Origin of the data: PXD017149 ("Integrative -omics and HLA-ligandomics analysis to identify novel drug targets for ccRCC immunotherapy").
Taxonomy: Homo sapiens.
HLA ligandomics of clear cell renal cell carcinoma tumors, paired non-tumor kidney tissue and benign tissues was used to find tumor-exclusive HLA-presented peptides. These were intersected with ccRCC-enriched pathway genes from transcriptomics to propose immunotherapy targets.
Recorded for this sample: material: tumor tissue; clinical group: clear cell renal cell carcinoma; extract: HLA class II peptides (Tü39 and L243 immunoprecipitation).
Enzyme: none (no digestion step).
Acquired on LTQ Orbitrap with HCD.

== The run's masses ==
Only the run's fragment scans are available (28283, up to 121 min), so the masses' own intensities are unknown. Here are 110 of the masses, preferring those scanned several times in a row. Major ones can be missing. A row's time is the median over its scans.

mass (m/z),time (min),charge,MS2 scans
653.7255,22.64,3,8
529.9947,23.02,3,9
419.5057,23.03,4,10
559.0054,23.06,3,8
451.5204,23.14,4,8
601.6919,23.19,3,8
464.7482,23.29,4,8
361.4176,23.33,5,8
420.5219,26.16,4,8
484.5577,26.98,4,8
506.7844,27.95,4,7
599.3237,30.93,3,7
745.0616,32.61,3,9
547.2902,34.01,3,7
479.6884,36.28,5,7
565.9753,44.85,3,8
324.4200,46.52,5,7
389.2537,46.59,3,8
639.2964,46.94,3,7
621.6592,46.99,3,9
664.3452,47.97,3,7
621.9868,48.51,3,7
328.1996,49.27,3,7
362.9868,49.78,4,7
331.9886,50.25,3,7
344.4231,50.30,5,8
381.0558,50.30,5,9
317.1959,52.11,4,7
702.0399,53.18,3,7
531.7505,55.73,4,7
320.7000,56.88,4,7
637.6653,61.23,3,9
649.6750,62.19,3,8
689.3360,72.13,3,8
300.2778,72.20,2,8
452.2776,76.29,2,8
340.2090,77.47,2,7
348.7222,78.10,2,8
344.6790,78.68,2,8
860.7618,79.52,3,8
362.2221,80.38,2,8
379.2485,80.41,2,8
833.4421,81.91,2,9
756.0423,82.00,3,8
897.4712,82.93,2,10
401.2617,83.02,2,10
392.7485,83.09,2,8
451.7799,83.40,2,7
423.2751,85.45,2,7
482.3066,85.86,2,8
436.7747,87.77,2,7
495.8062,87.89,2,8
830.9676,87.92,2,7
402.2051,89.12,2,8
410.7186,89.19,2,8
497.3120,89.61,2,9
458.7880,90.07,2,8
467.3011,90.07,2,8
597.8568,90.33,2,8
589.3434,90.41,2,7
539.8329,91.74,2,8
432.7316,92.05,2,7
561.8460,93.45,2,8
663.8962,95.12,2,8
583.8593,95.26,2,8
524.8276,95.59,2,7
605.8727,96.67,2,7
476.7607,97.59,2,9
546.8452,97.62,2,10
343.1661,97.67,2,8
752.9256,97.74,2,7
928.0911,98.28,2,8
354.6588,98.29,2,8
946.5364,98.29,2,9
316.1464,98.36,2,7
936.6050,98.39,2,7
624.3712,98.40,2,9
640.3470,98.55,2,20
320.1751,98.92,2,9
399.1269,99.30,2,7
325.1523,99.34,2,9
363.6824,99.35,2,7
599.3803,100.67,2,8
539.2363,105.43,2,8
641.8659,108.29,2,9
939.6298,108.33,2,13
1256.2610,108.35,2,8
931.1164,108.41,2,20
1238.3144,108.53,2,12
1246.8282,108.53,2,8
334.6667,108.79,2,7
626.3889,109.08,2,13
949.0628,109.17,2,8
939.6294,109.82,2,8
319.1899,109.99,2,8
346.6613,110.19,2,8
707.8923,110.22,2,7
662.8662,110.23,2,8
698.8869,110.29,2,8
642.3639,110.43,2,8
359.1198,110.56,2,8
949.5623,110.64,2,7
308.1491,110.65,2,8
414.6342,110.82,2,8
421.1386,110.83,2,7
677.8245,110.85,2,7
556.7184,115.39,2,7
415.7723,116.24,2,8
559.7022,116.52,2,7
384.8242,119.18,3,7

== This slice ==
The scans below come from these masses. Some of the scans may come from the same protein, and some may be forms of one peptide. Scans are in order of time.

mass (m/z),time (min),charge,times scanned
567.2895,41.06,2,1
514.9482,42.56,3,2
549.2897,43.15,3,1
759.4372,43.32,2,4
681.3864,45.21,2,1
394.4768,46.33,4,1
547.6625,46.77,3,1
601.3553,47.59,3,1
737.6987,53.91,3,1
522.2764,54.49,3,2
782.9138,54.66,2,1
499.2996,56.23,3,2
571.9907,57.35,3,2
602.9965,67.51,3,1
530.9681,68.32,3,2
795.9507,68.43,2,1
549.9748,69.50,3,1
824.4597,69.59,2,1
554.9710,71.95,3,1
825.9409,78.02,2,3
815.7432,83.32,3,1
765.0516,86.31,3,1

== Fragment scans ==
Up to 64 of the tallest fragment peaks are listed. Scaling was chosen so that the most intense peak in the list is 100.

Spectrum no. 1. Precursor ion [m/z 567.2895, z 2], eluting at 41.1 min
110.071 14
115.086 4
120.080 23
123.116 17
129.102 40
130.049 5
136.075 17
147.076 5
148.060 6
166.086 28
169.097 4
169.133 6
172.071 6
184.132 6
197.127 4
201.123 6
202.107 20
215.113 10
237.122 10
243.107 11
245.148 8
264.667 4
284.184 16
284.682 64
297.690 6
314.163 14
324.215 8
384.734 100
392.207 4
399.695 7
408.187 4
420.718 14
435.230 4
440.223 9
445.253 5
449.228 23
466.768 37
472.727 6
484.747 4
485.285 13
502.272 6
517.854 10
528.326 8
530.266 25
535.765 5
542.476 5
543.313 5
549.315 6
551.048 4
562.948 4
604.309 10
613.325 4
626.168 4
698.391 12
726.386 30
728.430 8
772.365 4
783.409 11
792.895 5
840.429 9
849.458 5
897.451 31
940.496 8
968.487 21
Putative IDs:
  GRGSTAPVGGGAF [0.99]
Fragment matches: 166.086: y1 | 237.122: y2 | 408.187: y5 | 604.309: y7 | 530.266: b6 | 314.163: b7++ | 726.386: b8 | 783.409: b9 | 392.207: b9++ | 840.429: b10 | 420.718: b10++ | 897.451: b11 | 449.228: b11++ | 968.487: b12 | 484.747: b12++ | 440.223: b11-H2O++ | 502.272: a6 | 698.391: a8 | 940.496: a12 | 172.071: int(GGG) | 243.107: int(GGGA) | 120.080: F immonium

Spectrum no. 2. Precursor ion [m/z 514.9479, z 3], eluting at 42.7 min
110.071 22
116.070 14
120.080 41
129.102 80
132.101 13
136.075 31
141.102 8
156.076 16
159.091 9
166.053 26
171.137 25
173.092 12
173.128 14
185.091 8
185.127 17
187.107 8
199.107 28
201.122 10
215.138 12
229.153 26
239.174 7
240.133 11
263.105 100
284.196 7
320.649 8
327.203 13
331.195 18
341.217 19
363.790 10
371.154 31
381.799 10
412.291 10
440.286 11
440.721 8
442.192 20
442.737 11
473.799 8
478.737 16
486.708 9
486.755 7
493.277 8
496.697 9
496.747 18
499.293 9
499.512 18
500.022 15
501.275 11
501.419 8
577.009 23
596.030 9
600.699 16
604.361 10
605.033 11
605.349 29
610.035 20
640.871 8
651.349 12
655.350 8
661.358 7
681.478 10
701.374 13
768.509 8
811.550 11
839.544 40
Putative IDs:
  AKRVIISAPSADAPM[Oxidation] [0.90]
Fragment matches: 166.053: y1 | 263.105: y2 | 681.478: b6 | 768.509: b7 | 839.544: b8 | 605.349: b12++ | 640.871: b13++ | 199.107: y2-CH4SO | 811.550: a8 | 371.154: int(PSAD) | 442.192: int(PSADA)

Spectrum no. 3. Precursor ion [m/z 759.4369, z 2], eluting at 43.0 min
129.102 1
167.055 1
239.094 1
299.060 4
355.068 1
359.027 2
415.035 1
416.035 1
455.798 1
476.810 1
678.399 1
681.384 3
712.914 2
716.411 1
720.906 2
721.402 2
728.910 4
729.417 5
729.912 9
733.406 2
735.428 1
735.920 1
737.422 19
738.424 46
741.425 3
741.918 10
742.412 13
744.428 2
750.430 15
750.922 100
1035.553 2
Putative IDs:
  RIGRLVTRAAFNSG [0.90]
Fragment matches: 1035.553: y10 | 681.384: y13++ | 476.810: b8++ | 678.399: b12++ | 712.914: b13-H2O++ | 750.430: p-H2O++ | 750.922: p-NH3++

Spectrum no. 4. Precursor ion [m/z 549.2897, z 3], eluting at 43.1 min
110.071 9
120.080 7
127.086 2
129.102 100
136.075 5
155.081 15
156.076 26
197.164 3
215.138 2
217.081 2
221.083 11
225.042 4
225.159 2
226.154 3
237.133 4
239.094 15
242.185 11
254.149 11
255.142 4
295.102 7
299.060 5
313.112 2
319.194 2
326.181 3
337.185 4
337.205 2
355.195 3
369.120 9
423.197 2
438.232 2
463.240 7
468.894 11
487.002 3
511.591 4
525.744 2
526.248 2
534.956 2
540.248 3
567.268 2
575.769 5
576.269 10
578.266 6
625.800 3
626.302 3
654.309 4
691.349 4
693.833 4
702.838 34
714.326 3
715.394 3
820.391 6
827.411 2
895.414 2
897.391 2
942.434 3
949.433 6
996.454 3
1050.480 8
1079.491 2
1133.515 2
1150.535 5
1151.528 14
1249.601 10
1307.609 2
Putative IDs:
  IKPGVTTEEIDHAVH [0.99]
Fragment matches: 156.076: y1 | 255.142: y2 | 326.181: y3 | 463.240: y4 | 578.266: y5 | 691.349: y6 | 820.391: y7 | 949.433: y8 | 1050.480: y9 | 525.744: y9++ | 1151.528: y10 | 576.269: y10++ | 625.800: y11++ | 1307.609: y12 | 654.309: y12++ | 702.838: y13++ | 468.894: y13+++ | 511.591: y14+++ | 242.185: b2 | 237.133: y2-H2O | 1133.515: y10-H2O | 567.268: y10-H2O++ | 693.833: y13-H2O++ | 225.159: b2-NH3 | 254.149: int(PGV) | 355.195: int(PGVT) | 423.197: int(DHAV) | 110.071: H immonium | 526.248: y9++ isotope | 626.302: y11++ isotope

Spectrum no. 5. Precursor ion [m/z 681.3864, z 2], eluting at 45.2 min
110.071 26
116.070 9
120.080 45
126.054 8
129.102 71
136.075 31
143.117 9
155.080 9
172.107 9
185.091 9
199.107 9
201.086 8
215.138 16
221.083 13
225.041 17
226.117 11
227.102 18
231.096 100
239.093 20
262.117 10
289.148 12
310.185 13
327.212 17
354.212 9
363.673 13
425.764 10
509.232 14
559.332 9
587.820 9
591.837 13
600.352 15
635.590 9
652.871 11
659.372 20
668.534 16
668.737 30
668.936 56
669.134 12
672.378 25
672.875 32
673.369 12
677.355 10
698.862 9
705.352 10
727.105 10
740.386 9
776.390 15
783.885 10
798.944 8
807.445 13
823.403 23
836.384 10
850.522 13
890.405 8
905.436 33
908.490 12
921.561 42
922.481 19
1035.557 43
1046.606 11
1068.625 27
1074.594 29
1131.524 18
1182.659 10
Putative IDs:
  IGRLVTRAAFNSG [0.90]
Fragment matches: 823.403: y8 | 922.481: y9 | 1035.557: y10 | 327.212: b3 | 600.352: b11++ | 905.436: y9-NH3 | 587.820: y11-NH3++ | 310.185: b3-NH3 | 850.522: b8-NH3 | 425.764: b8-NH3++ | 921.561: b9-NH3 | 1068.625: b10-NH3 | 1182.659: b11-NH3 | 591.837: b11-NH3++ | 143.117: a2 | 672.378: p-H2O++ | 672.875: p-NH3++ | 120.080: F immonium

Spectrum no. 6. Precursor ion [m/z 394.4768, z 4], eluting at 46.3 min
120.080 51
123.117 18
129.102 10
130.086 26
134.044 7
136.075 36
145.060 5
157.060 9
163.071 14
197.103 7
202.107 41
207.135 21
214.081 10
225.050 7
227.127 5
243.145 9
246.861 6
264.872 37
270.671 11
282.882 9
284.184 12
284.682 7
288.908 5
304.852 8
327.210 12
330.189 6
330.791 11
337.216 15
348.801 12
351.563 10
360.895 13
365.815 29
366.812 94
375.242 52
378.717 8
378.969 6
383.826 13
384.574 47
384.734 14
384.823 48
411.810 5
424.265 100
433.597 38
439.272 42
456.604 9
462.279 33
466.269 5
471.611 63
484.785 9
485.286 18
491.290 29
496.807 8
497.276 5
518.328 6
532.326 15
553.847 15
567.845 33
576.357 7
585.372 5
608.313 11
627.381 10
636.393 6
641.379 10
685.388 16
Putative IDs:
  GRIGRLVTRAAFNSG [0.99]
Fragment matches: 163.071: y2 | 327.210: b3 | 270.671: b5++ | 337.216: b9+++ | 360.895: b10+++ | 576.357: b11++ | 384.574: b11+++ | 433.597: b12+++ | 471.611: b13+++ | 145.060: y2-H2O | 197.103: b2-NH3 | 636.393: b6-NH3 | 496.807: b9-NH3++ | 532.326: b10-NH3++ | 567.845: b11-NH3++ | 641.379: b12-NH3++ | 120.080: F immonium

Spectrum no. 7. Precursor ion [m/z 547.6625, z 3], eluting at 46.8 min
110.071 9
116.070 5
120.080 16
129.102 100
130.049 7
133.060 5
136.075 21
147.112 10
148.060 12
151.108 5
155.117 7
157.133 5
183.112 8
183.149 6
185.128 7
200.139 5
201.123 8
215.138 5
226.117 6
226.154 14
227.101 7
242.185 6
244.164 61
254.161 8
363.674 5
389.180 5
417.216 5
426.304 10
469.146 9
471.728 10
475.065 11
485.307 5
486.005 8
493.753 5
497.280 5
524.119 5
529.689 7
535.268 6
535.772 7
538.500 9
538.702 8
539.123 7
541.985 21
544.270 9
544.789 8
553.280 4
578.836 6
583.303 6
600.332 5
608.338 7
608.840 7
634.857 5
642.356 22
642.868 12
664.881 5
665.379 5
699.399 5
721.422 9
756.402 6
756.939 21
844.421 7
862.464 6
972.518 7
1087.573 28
Putative IDs:
  KAIIKPQYVDQIPK [0.99]
Fragment matches: 147.112: y1 | 244.164: y2 | 485.307: y4 | 600.332: y5 | 699.399: y6 | 862.464: y7 | 1087.573: y9 | 608.338: y10++ | 664.881: y11++ | 721.422: y12++ | 756.939: y13++ | 200.139: b2 | 426.304: b4 | 578.836: b10++ | 642.868: b11++ | 129.102: y1-H2O | 226.154: y2-H2O | 583.303: y5-NH3 | 972.518: y8-H2O | 535.772: y9-NH3++ | 183.112: b2-NH3 | 541.985: p-NH3+++ | 389.180: int(PQY) | 136.075: Y immonium | 608.840: y10++ isotope | 665.379: y11++ isotope

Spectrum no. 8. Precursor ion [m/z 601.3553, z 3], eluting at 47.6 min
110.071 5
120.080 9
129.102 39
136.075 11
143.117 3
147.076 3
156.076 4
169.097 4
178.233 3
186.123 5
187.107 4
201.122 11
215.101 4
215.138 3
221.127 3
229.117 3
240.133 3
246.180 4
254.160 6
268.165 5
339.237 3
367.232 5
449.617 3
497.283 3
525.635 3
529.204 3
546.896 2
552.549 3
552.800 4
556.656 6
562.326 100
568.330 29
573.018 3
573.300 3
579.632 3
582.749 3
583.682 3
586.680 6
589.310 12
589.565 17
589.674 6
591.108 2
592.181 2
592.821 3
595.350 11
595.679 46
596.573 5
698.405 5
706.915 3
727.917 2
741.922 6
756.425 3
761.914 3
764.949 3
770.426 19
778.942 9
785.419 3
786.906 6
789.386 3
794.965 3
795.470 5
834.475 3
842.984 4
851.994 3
Putative IDs:
  GRIGRLVTRAAFNSGKV [0.90]
Fragment matches: 246.180: y2 | 794.965: y15++ | 706.915: b13++ | 778.942: b15++ | 842.984: b16++ | 187.107: y4-NH3++ | 698.405: b13-NH3++ | 741.922: b14-NH3++ | 770.426: b15-NH3++ | 834.475: b16-NH3++ | 595.350: p-H2O+++ | 595.679: p-NH3+++ | 120.080: F immonium | 795.470: y15++ isotope

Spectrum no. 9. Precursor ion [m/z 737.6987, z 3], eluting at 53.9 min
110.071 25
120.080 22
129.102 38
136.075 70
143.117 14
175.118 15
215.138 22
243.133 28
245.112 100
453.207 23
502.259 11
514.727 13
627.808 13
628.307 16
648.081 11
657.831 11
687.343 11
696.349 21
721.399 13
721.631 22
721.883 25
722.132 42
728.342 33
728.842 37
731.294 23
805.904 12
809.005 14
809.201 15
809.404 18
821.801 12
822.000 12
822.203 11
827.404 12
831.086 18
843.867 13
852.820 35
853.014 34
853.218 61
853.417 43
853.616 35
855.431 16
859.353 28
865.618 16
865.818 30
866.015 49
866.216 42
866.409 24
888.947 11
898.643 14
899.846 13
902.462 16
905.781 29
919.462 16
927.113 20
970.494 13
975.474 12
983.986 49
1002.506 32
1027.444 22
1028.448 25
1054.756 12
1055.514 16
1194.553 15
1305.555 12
Putative IDs:
  YPGKIDVHWTRAGEVQEPE [0.60]
Fragment matches: 245.112: y2 | 805.904: b14++ | 855.431: b15++ | 919.462: b16++ | 983.986: b17++ | 975.474: b17-NH3++ | 110.071: H immonium | 136.075: Y immonium

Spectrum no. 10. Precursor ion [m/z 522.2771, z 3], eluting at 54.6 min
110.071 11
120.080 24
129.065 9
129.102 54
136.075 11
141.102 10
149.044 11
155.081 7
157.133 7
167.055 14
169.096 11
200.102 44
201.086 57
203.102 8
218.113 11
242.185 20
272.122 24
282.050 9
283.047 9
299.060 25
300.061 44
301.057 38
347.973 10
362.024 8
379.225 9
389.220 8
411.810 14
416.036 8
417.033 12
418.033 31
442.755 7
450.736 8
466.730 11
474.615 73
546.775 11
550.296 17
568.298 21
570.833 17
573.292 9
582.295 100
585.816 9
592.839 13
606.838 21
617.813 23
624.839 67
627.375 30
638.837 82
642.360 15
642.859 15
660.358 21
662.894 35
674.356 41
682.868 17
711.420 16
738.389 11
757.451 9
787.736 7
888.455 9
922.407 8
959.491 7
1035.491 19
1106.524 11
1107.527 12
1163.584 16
Putative IDs:
  LKM[Oxidation]FGIDRDAIAQA [0.99]
Fragment matches: 218.113: y2 | 242.185: b2 | 389.220: b3 | 546.775: b9++ | 1163.584: b10 | 582.295: b10++ | 638.837: b11++ | 674.356: b12++ | 738.389: b13++ | 200.102: y2-H2O | 201.086: y2-NH3 | 272.122: y3-NH3 | 573.292: b10-H2O++ | 120.080: F immonium

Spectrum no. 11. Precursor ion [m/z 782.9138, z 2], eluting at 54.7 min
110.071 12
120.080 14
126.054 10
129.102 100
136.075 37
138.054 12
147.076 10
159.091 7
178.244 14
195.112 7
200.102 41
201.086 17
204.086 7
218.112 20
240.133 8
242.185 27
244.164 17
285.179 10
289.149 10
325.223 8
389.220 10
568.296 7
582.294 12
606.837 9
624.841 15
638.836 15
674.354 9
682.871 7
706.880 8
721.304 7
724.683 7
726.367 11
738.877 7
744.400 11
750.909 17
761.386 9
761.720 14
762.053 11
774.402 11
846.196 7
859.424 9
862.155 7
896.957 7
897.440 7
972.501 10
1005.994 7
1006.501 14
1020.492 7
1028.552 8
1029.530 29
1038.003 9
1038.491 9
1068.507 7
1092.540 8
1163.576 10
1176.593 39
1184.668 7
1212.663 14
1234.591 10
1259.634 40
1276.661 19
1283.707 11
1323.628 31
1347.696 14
The same neutral mass as scan 10, in a different charge state and at about the same time. Recurring here: that scan's b2, b3, b10, b10++, b11++, b12++ and y2.
Putative IDs:
  LKM[Oxidation]FGIDRDAIAQA [0.99]
Fragment matches: 218.112: y2 | 289.149: y3 | 744.400: y7 | 859.424: y8 | 972.501: y9 | 1029.530: y10 | 1176.593: y11 | 1323.628: y12 | 726.367: y13++ | 242.185: b2 | 389.220: b3 | 1092.540: b9 | 1163.576: b10 | 582.294: b10++ | 1276.661: b11 | 638.836: b11++ | 1347.696: b12 | 674.354: b12++ | 200.102: y2-H2O | 201.086: y2-NH3 | 325.223: b3-CH4SO | 1028.552: b9-CH4SO | 1212.663: b11-CH4SO | 1259.634: b11-NH3 | 1283.707: b12-CH4SO | 750.909: p-CH4SO++ | 774.402: p-NH3++ | 120.080: F immonium

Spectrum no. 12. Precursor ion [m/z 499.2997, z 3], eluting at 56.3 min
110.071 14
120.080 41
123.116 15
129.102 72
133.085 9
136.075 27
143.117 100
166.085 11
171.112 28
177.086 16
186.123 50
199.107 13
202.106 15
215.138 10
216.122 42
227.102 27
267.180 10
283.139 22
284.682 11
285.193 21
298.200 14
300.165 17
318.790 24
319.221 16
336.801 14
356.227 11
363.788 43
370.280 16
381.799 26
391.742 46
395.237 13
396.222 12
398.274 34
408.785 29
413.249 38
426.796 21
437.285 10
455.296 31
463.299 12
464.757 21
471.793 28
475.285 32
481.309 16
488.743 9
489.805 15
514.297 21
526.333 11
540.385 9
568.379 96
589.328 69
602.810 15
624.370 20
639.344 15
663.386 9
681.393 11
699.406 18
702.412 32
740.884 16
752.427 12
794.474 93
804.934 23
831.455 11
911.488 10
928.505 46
Putative IDs:
  AVGKVIPELNGKLTG [0.99]
Fragment matches: 177.086: y2 | 475.285: y5 | 589.328: y6 | 702.412: y7 | 831.455: y8 | 928.505: y9 | 464.757: y9++ | 663.386: y13++ | 171.112: b2 | 356.227: b4 | 455.296: b5 | 568.379: b6 | 794.474: b8 | 911.488: y9-NH3 | 437.285: b5-H2O | 143.117: a2 | 540.385: a6 | 285.193: int(VGK) | 300.165: int(NGK) | 398.274: int(GKVI) | 413.249: int(LNGK) | 639.344: int(PELNGK)

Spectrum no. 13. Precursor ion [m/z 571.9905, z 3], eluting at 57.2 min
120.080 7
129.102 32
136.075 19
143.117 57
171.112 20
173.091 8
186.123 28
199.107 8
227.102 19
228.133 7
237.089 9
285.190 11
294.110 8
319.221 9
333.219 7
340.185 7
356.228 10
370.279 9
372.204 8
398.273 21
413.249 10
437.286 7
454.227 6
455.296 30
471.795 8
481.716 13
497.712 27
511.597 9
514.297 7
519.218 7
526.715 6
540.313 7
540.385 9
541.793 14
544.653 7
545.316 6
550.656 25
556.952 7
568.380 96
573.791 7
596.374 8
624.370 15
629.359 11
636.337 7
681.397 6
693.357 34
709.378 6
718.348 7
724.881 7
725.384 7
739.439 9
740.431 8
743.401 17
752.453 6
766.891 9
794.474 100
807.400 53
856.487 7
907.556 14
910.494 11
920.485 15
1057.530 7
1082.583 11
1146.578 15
Compared with scan 12, this peptide measures about 218.07 Da heavier. Shared peaks include scan 12's b2, b4, b5, b6 and b8. Moved by the same mass, divided by the ion's charge: that scan's y5 to 693.357 (y7 here), y6 to 807.400 (y8 here), y7 to 920.485 (y9 here), y9 to 1146.578 (y11 here), y9++ to 573.791 (y11++ here).
Putative IDs:
  AVGKVIPELNGKLTGM[Oxidation]A [0.99]
Fragment matches: 237.089: y2 | 294.110: y3 | 636.337: y6 | 693.357: y7 | 807.400: y8 | 920.485: y9 | 1146.578: y11 | 573.791: y11++ | 171.112: b2 | 228.133: b3 | 356.228: b4 | 455.296: b5 | 568.380: b6 | 333.219: b7++ | 794.474: b8 | 907.556: b9 | 739.439: b15++ | 173.091: y2-CH4SO | 629.359: y7-CH4SO | 743.401: y8-CH4SO | 856.487: y9-CH4SO | 1082.583: y11-CH4SO | 541.793: y11-CH4SO++ | 437.286: b5-H2O | 143.117: a2 | 540.385: a6 | 550.656: p-CH4SO+++ | 186.123: int(GK) | 199.107: int(PE-CO) | 227.102: int(PE) | 285.190: int(VGK) | 340.185: int(IPE) | 398.273: int(GKVI) | 413.249: int(LNGK) | 454.227: int(PELN)

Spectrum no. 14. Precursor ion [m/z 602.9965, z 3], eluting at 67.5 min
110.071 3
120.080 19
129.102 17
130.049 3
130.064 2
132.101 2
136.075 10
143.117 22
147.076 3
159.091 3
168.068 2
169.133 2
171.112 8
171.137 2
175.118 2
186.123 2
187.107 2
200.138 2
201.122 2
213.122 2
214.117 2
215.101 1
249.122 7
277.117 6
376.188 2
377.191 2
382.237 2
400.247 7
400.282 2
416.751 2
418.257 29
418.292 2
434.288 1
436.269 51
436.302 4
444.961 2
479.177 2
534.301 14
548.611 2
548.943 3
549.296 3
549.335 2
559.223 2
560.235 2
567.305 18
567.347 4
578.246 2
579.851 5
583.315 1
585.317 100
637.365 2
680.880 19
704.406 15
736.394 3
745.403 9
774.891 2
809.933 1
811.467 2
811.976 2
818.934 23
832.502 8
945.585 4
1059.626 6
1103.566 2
Putative IDs:
  AVFESDVNLKGIPVYR [0.99]
Fragment matches: 175.118: y1 | 534.301: y4 | 704.406: y6 | 832.502: y7 | 416.751: y7++ | 945.585: y8 | 1059.626: y9 | 579.851: y10++ | 637.365: y11++ | 680.880: y12++ | 745.403: y13++ | 818.934: y14++ | 171.112: b2 | 1103.566: b10 | 736.394: y13-H2O++ | 809.933: y14-H2O++ | 143.117: a2 | 376.188: int(VFE) | 479.177: int(FESD) | 120.080: F immonium | 136.075: Y immonium

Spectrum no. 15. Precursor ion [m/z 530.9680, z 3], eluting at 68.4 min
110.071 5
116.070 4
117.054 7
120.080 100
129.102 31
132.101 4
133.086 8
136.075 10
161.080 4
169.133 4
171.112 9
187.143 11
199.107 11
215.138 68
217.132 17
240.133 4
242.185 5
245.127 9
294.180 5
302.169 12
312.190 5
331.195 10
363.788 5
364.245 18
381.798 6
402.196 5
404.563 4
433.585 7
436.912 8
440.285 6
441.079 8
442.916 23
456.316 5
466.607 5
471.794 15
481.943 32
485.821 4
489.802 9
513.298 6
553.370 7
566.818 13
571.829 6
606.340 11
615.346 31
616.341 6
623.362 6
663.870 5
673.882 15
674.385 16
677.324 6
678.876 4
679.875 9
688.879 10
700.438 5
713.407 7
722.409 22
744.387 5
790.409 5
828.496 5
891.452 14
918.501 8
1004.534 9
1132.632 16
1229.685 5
Putative IDs:
  FPTIKIFQKGESPV [0.99]
Fragment matches: 215.138: y2 | 302.169: y3 | 744.387: y7 | 891.452: y8 | 1004.534: y9 | 1132.632: y10 | 566.818: y10++ | 623.362: y11++ | 673.882: y12++ | 722.409: y13++ | 481.943: y13+++ | 245.127: b2 | 294.180: b5++ | 700.438: b6 | 688.879: b12++ | 713.407: y13-H2O++ | 571.829: b10-H2O++ | 679.875: b12-H2O++ | 217.132: a2 | 171.112: int(PT-CO) | 199.107: int(PT) | 242.185: int(IK) | 312.190: int(PTI) | 402.196: int(KGES) | 440.285: int(PTIK) | 456.316: int(TIKI) | 553.370: int(PTIKI) | 120.080: F immonium | 674.385: y12++ isotope

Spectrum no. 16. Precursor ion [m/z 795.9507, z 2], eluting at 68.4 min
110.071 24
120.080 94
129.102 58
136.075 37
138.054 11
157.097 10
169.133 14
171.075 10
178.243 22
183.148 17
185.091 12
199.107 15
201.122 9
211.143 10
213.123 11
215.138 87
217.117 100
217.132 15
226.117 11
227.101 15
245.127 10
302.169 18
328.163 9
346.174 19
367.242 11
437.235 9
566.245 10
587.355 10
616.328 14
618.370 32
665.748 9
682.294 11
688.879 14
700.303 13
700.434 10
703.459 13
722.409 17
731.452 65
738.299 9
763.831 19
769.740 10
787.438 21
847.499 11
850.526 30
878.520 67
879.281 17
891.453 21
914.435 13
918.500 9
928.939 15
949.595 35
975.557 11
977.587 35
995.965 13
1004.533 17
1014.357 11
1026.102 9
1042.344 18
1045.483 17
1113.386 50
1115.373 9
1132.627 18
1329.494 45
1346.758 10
The same neutral mass as scan 15, at another charge and at about the same time. Recurring here: that scan's b6, b12++, y2, y3, y8, y9, y10 and y13++.
Putative IDs:
  FPTIKIFQKGESPV [0.99]
Fragment matches: 215.138: y2 | 302.169: y3 | 616.328: y6 | 891.453: y8 | 1004.533: y9 | 1132.627: y10 | 1346.758: y12 | 722.409: y13++ | 245.127: b2 | 346.174: b3 | 587.355: b5 | 700.434: b6 | 847.499: b7 | 975.557: b8 | 688.879: b12++ | 328.163: b3-H2O | 217.132: a2 | 787.438: p-NH3++ | 120.080: F immonium

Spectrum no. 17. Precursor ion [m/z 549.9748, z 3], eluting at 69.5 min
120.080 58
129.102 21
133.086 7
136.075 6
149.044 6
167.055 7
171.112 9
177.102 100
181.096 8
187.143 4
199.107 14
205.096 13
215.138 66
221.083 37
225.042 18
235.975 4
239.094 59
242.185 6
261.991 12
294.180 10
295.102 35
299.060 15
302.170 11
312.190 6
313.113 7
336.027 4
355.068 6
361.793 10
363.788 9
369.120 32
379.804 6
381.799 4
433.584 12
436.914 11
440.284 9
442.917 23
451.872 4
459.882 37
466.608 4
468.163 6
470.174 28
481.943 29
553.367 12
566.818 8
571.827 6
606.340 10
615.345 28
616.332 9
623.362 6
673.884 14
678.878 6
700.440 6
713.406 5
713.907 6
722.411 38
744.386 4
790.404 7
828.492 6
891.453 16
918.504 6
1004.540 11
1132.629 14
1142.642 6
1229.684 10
Against scan 16, this peptide measures about 57.02 Da heavier. Recurring here: that scan's y2, y3, y6, y8, y9, y10 and y13++.
Putative IDs:
  GFPTIKIFQKGESPV [0.99]
Fragment matches: 215.138: y2 | 302.170: y3 | 616.332: y6 | 744.386: y7 | 891.453: y8 | 1004.540: y9 | 1132.629: y10 | 566.818: y10++ | 623.362: y11++ | 722.411: y13++ | 481.943: y13+++ | 205.096: b2 | 713.406: y13-H2O++ | 177.102: a2 | 294.180: int(PTI-H2O) | 312.190: int(PTI) | 440.284: int(PTIK) | 553.367: int(PTIKI) | 700.440: int(PTIKIF) | 120.080: F immonium | 713.907: y13-H2O++ isotope

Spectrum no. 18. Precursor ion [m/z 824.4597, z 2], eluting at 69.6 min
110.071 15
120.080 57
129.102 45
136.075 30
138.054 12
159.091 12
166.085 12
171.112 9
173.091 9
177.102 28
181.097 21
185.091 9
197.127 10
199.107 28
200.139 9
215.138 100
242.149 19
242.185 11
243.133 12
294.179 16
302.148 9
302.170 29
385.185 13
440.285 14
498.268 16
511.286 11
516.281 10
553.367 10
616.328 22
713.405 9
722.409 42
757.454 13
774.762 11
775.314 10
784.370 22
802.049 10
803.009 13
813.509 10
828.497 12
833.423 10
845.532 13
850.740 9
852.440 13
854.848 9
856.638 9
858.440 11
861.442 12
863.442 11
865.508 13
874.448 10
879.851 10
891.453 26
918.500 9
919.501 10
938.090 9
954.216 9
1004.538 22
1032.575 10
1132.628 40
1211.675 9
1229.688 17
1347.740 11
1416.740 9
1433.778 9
Same neutral mass as scan 17, in a different charge state and at about the same time. The peaks in common include that scan's y2, y3, y6, y8, y9, y10 and y13++.
Putative IDs:
  GFPTIKIFQKGESPV [0.99]
Fragment matches: 215.138: y2 | 302.170: y3 | 616.328: y6 | 891.453: y8 | 1004.538: y9 | 1132.628: y10 | 722.409: y13++ | 302.148: b3 | 516.281: b5 | 757.454: b7 | 1032.575: b9 | 1433.778: b13 | 197.127: y2-H2O | 713.405: y13-H2O++ | 385.185: b4-H2O | 498.268: b5-H2O | 1416.740: b13-NH3 | 177.102: a2 | 171.112: int(PT-CO) | 181.097: int(PT-H2O) | 185.091: int(SP) | 199.107: int(PT) | 242.185: int(IK) | 440.285: int(PTIK) | 553.367: int(PTIKI) | 120.080: F immonium

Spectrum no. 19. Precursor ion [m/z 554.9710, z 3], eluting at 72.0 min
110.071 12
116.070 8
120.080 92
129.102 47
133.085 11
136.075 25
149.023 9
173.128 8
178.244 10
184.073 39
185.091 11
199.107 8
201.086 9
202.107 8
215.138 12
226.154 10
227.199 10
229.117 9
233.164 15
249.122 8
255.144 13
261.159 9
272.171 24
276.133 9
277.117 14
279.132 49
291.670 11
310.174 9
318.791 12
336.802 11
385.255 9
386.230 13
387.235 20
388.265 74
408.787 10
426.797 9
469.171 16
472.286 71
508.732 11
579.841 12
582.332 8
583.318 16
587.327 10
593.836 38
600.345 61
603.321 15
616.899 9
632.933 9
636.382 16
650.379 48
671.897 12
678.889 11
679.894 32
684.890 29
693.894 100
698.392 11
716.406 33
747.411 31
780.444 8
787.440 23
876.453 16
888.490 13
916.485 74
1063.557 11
Putative IDs:
  EGRLFLAEFQSIPR [0.99]
Fragment matches: 272.171: y2 | 385.255: y3 | 472.286: y4 | 600.345: y5 | 747.411: y6 | 876.453: y7 | 603.321: b5 | 716.406: b6 | 787.440: b7 | 916.485: b8 | 1063.557: b9 | 255.144: y2-NH3 | 582.332: y5-H2O | 583.318: y5-NH3 | 291.670: y5-H2O++ | 698.392: b6-H2O | 888.490: a8 | 120.080: F immonium

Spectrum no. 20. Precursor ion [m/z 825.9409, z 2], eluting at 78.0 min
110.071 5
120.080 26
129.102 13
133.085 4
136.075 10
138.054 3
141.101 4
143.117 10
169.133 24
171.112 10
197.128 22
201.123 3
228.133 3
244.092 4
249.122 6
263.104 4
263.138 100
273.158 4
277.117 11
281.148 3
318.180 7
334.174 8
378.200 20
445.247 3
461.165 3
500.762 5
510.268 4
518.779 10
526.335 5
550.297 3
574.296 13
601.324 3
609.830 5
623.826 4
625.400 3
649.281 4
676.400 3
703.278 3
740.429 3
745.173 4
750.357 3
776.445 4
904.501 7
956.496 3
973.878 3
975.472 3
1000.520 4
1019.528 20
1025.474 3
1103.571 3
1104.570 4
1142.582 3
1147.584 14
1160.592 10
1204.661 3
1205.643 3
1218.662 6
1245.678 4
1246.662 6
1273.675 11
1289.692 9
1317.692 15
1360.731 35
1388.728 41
Relative to scan 14, this peptide measures about 156.10 Da lighter. Shared peaks include scan 14's b2 and b10. Shifted by that mass: scan 14's y4 to 378.200 (y3 here), y7 to 676.400 (y6 here).
Putative IDs:
  AVFESDVNLKGIPVY [0.99]
Fragment matches: 281.148: y2 | 378.200: y3 | 676.400: y6 | 1204.661: y11 | 171.112: b2 | 318.180: b3 | 649.281: b6 | 975.472: b9 | 1103.571: b10 | 1160.592: b11 | 1273.675: b12 | 1142.582: b11-H2O | 143.117: a2 | 1245.678: a12 | 120.080: F immonium | 136.075: Y immonium | 1104.570: b10 isotope
Probably co-isolated: FPLRYVQDQVAAPF/2 at m/z 825.94, with 263.138: y2 | 334.174: y3 | 776.445: b6 | 904.501: b7 | 1019.528: b8 | 1147.584: b9 | 1317.692: b11 | 1388.728: b12

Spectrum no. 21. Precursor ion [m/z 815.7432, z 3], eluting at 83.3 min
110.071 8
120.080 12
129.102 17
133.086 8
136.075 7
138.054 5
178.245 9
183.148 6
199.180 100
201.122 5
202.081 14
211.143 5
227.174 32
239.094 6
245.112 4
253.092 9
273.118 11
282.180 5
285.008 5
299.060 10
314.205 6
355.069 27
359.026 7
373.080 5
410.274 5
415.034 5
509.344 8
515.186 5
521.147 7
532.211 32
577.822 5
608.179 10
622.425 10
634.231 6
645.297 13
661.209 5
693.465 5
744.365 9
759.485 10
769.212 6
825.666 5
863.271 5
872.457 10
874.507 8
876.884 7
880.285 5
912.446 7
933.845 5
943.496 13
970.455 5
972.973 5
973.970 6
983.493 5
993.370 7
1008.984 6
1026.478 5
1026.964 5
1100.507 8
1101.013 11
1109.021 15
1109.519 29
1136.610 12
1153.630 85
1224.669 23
Putative IDs:
  IISNASCTTNCLAPLAKVIHDNF [0.90]
Fragment matches: 532.211: y4 | 645.297: y5 | 744.365: y6 | 872.457: y7 | 943.496: y8 | 1153.630: y10 | 1224.669: y11 | 973.970: y18++ | 227.174: b2 | 314.205: b3 | 515.186: y4-NH3 | 1136.610: y10-NH3 | 1101.013: y21-H2O++ | 199.180: a2 | 183.148: int(PL-CO) | 201.122: int(IS) | 202.081: int(SN) | 211.143: int(PL) | 253.092: int(HD) | 273.118: int(SNA) | 282.180: int(LAP) | 410.274: int(PLAK) | 509.344: int(PLAKV) | 622.425: int(PLAKVI) | 110.071: H immonium | 120.080: F immonium

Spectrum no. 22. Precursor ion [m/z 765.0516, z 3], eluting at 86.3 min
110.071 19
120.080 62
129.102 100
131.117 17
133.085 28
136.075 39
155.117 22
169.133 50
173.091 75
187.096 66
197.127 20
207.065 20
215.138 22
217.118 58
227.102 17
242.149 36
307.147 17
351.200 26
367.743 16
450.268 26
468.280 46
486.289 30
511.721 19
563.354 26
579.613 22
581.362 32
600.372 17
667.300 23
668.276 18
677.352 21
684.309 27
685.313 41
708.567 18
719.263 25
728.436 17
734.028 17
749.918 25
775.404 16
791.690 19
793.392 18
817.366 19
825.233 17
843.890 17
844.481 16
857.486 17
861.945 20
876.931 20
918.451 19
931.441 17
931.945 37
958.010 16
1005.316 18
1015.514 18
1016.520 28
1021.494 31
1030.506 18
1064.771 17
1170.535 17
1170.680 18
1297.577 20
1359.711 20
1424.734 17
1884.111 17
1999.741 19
Putative IDs: no peptide assigned

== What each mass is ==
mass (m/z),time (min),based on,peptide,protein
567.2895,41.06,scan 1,GRGSTAPVGGGAF,PDIA6
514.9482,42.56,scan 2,AKRVIISAPSADAPM[Oxidation],GAPDH
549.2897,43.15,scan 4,IKPGVTTEEIDHAVH,METAP1
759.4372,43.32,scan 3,RIGRLVTRAAFNSG,GAPDH
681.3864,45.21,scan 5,IGRLVTRAAFNSG,GAPDH
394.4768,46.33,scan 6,GRIGRLVTRAAFNSG,GAPDH
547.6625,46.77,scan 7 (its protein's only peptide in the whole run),KAIIKPQYVDQIPK,ABCE1 (rests on one peptide)
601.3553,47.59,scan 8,GRIGRLVTRAAFNSGKV,GAPDH
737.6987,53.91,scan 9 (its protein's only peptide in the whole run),YPGKIDVHWTRAGEVQEPE (uncertain),"AZGP1, if the peptide is right (rests on one peptide)"
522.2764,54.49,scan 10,LKM[Oxidation]FGIDRDAIAQA,TKT
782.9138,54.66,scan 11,LKM[Oxidation]FGIDRDAIAQA,TKT
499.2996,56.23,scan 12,AVGKVIPELNGKLTG,GAPDH
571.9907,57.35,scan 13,AVGKVIPELNGKLTGM[Oxidation]A,GAPDH
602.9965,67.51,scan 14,AVFESDVNLKGIPVYR,CD36
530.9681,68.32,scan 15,FPTIKIFQKGESPV,PDIA6
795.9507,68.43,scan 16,FPTIKIFQKGESPV,PDIA6
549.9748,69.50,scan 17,GFPTIKIFQKGESPV,PDIA6
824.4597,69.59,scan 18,GFPTIKIFQKGESPV,PDIA6
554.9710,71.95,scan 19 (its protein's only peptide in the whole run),EGRLFLAEFQSIPR,PTPRC (rests on one peptide)
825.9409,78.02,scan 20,AVFESDVNLKGIPVY,CD36
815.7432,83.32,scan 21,IISNASCTTNCLAPLAKVIHDNF,GAPDH
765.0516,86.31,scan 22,no label,-

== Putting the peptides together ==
- Scans 1, 15, 16, 17 and 18: 3 peptides of Protein disulfide-isomerase A6 (PDIA6, Q15084). These scans cover residues 236-250 and 391-403 of its 440 residues.
- Scans 2, 3, 5, 6, 8, 12, 13 and 21: 8 peptides of Glyceraldehyde-3-phosphate dehydrogenase (GAPDH, P04406). These scans cover residues 12-28, 116-130, 146-168 and 216-232 of its 335 residues.
- Scans 14 and 20: 2 peptides of Platelet glycoprotein 4 (CD36, P16671). These scans cover residues 277-292 of its 472 residues.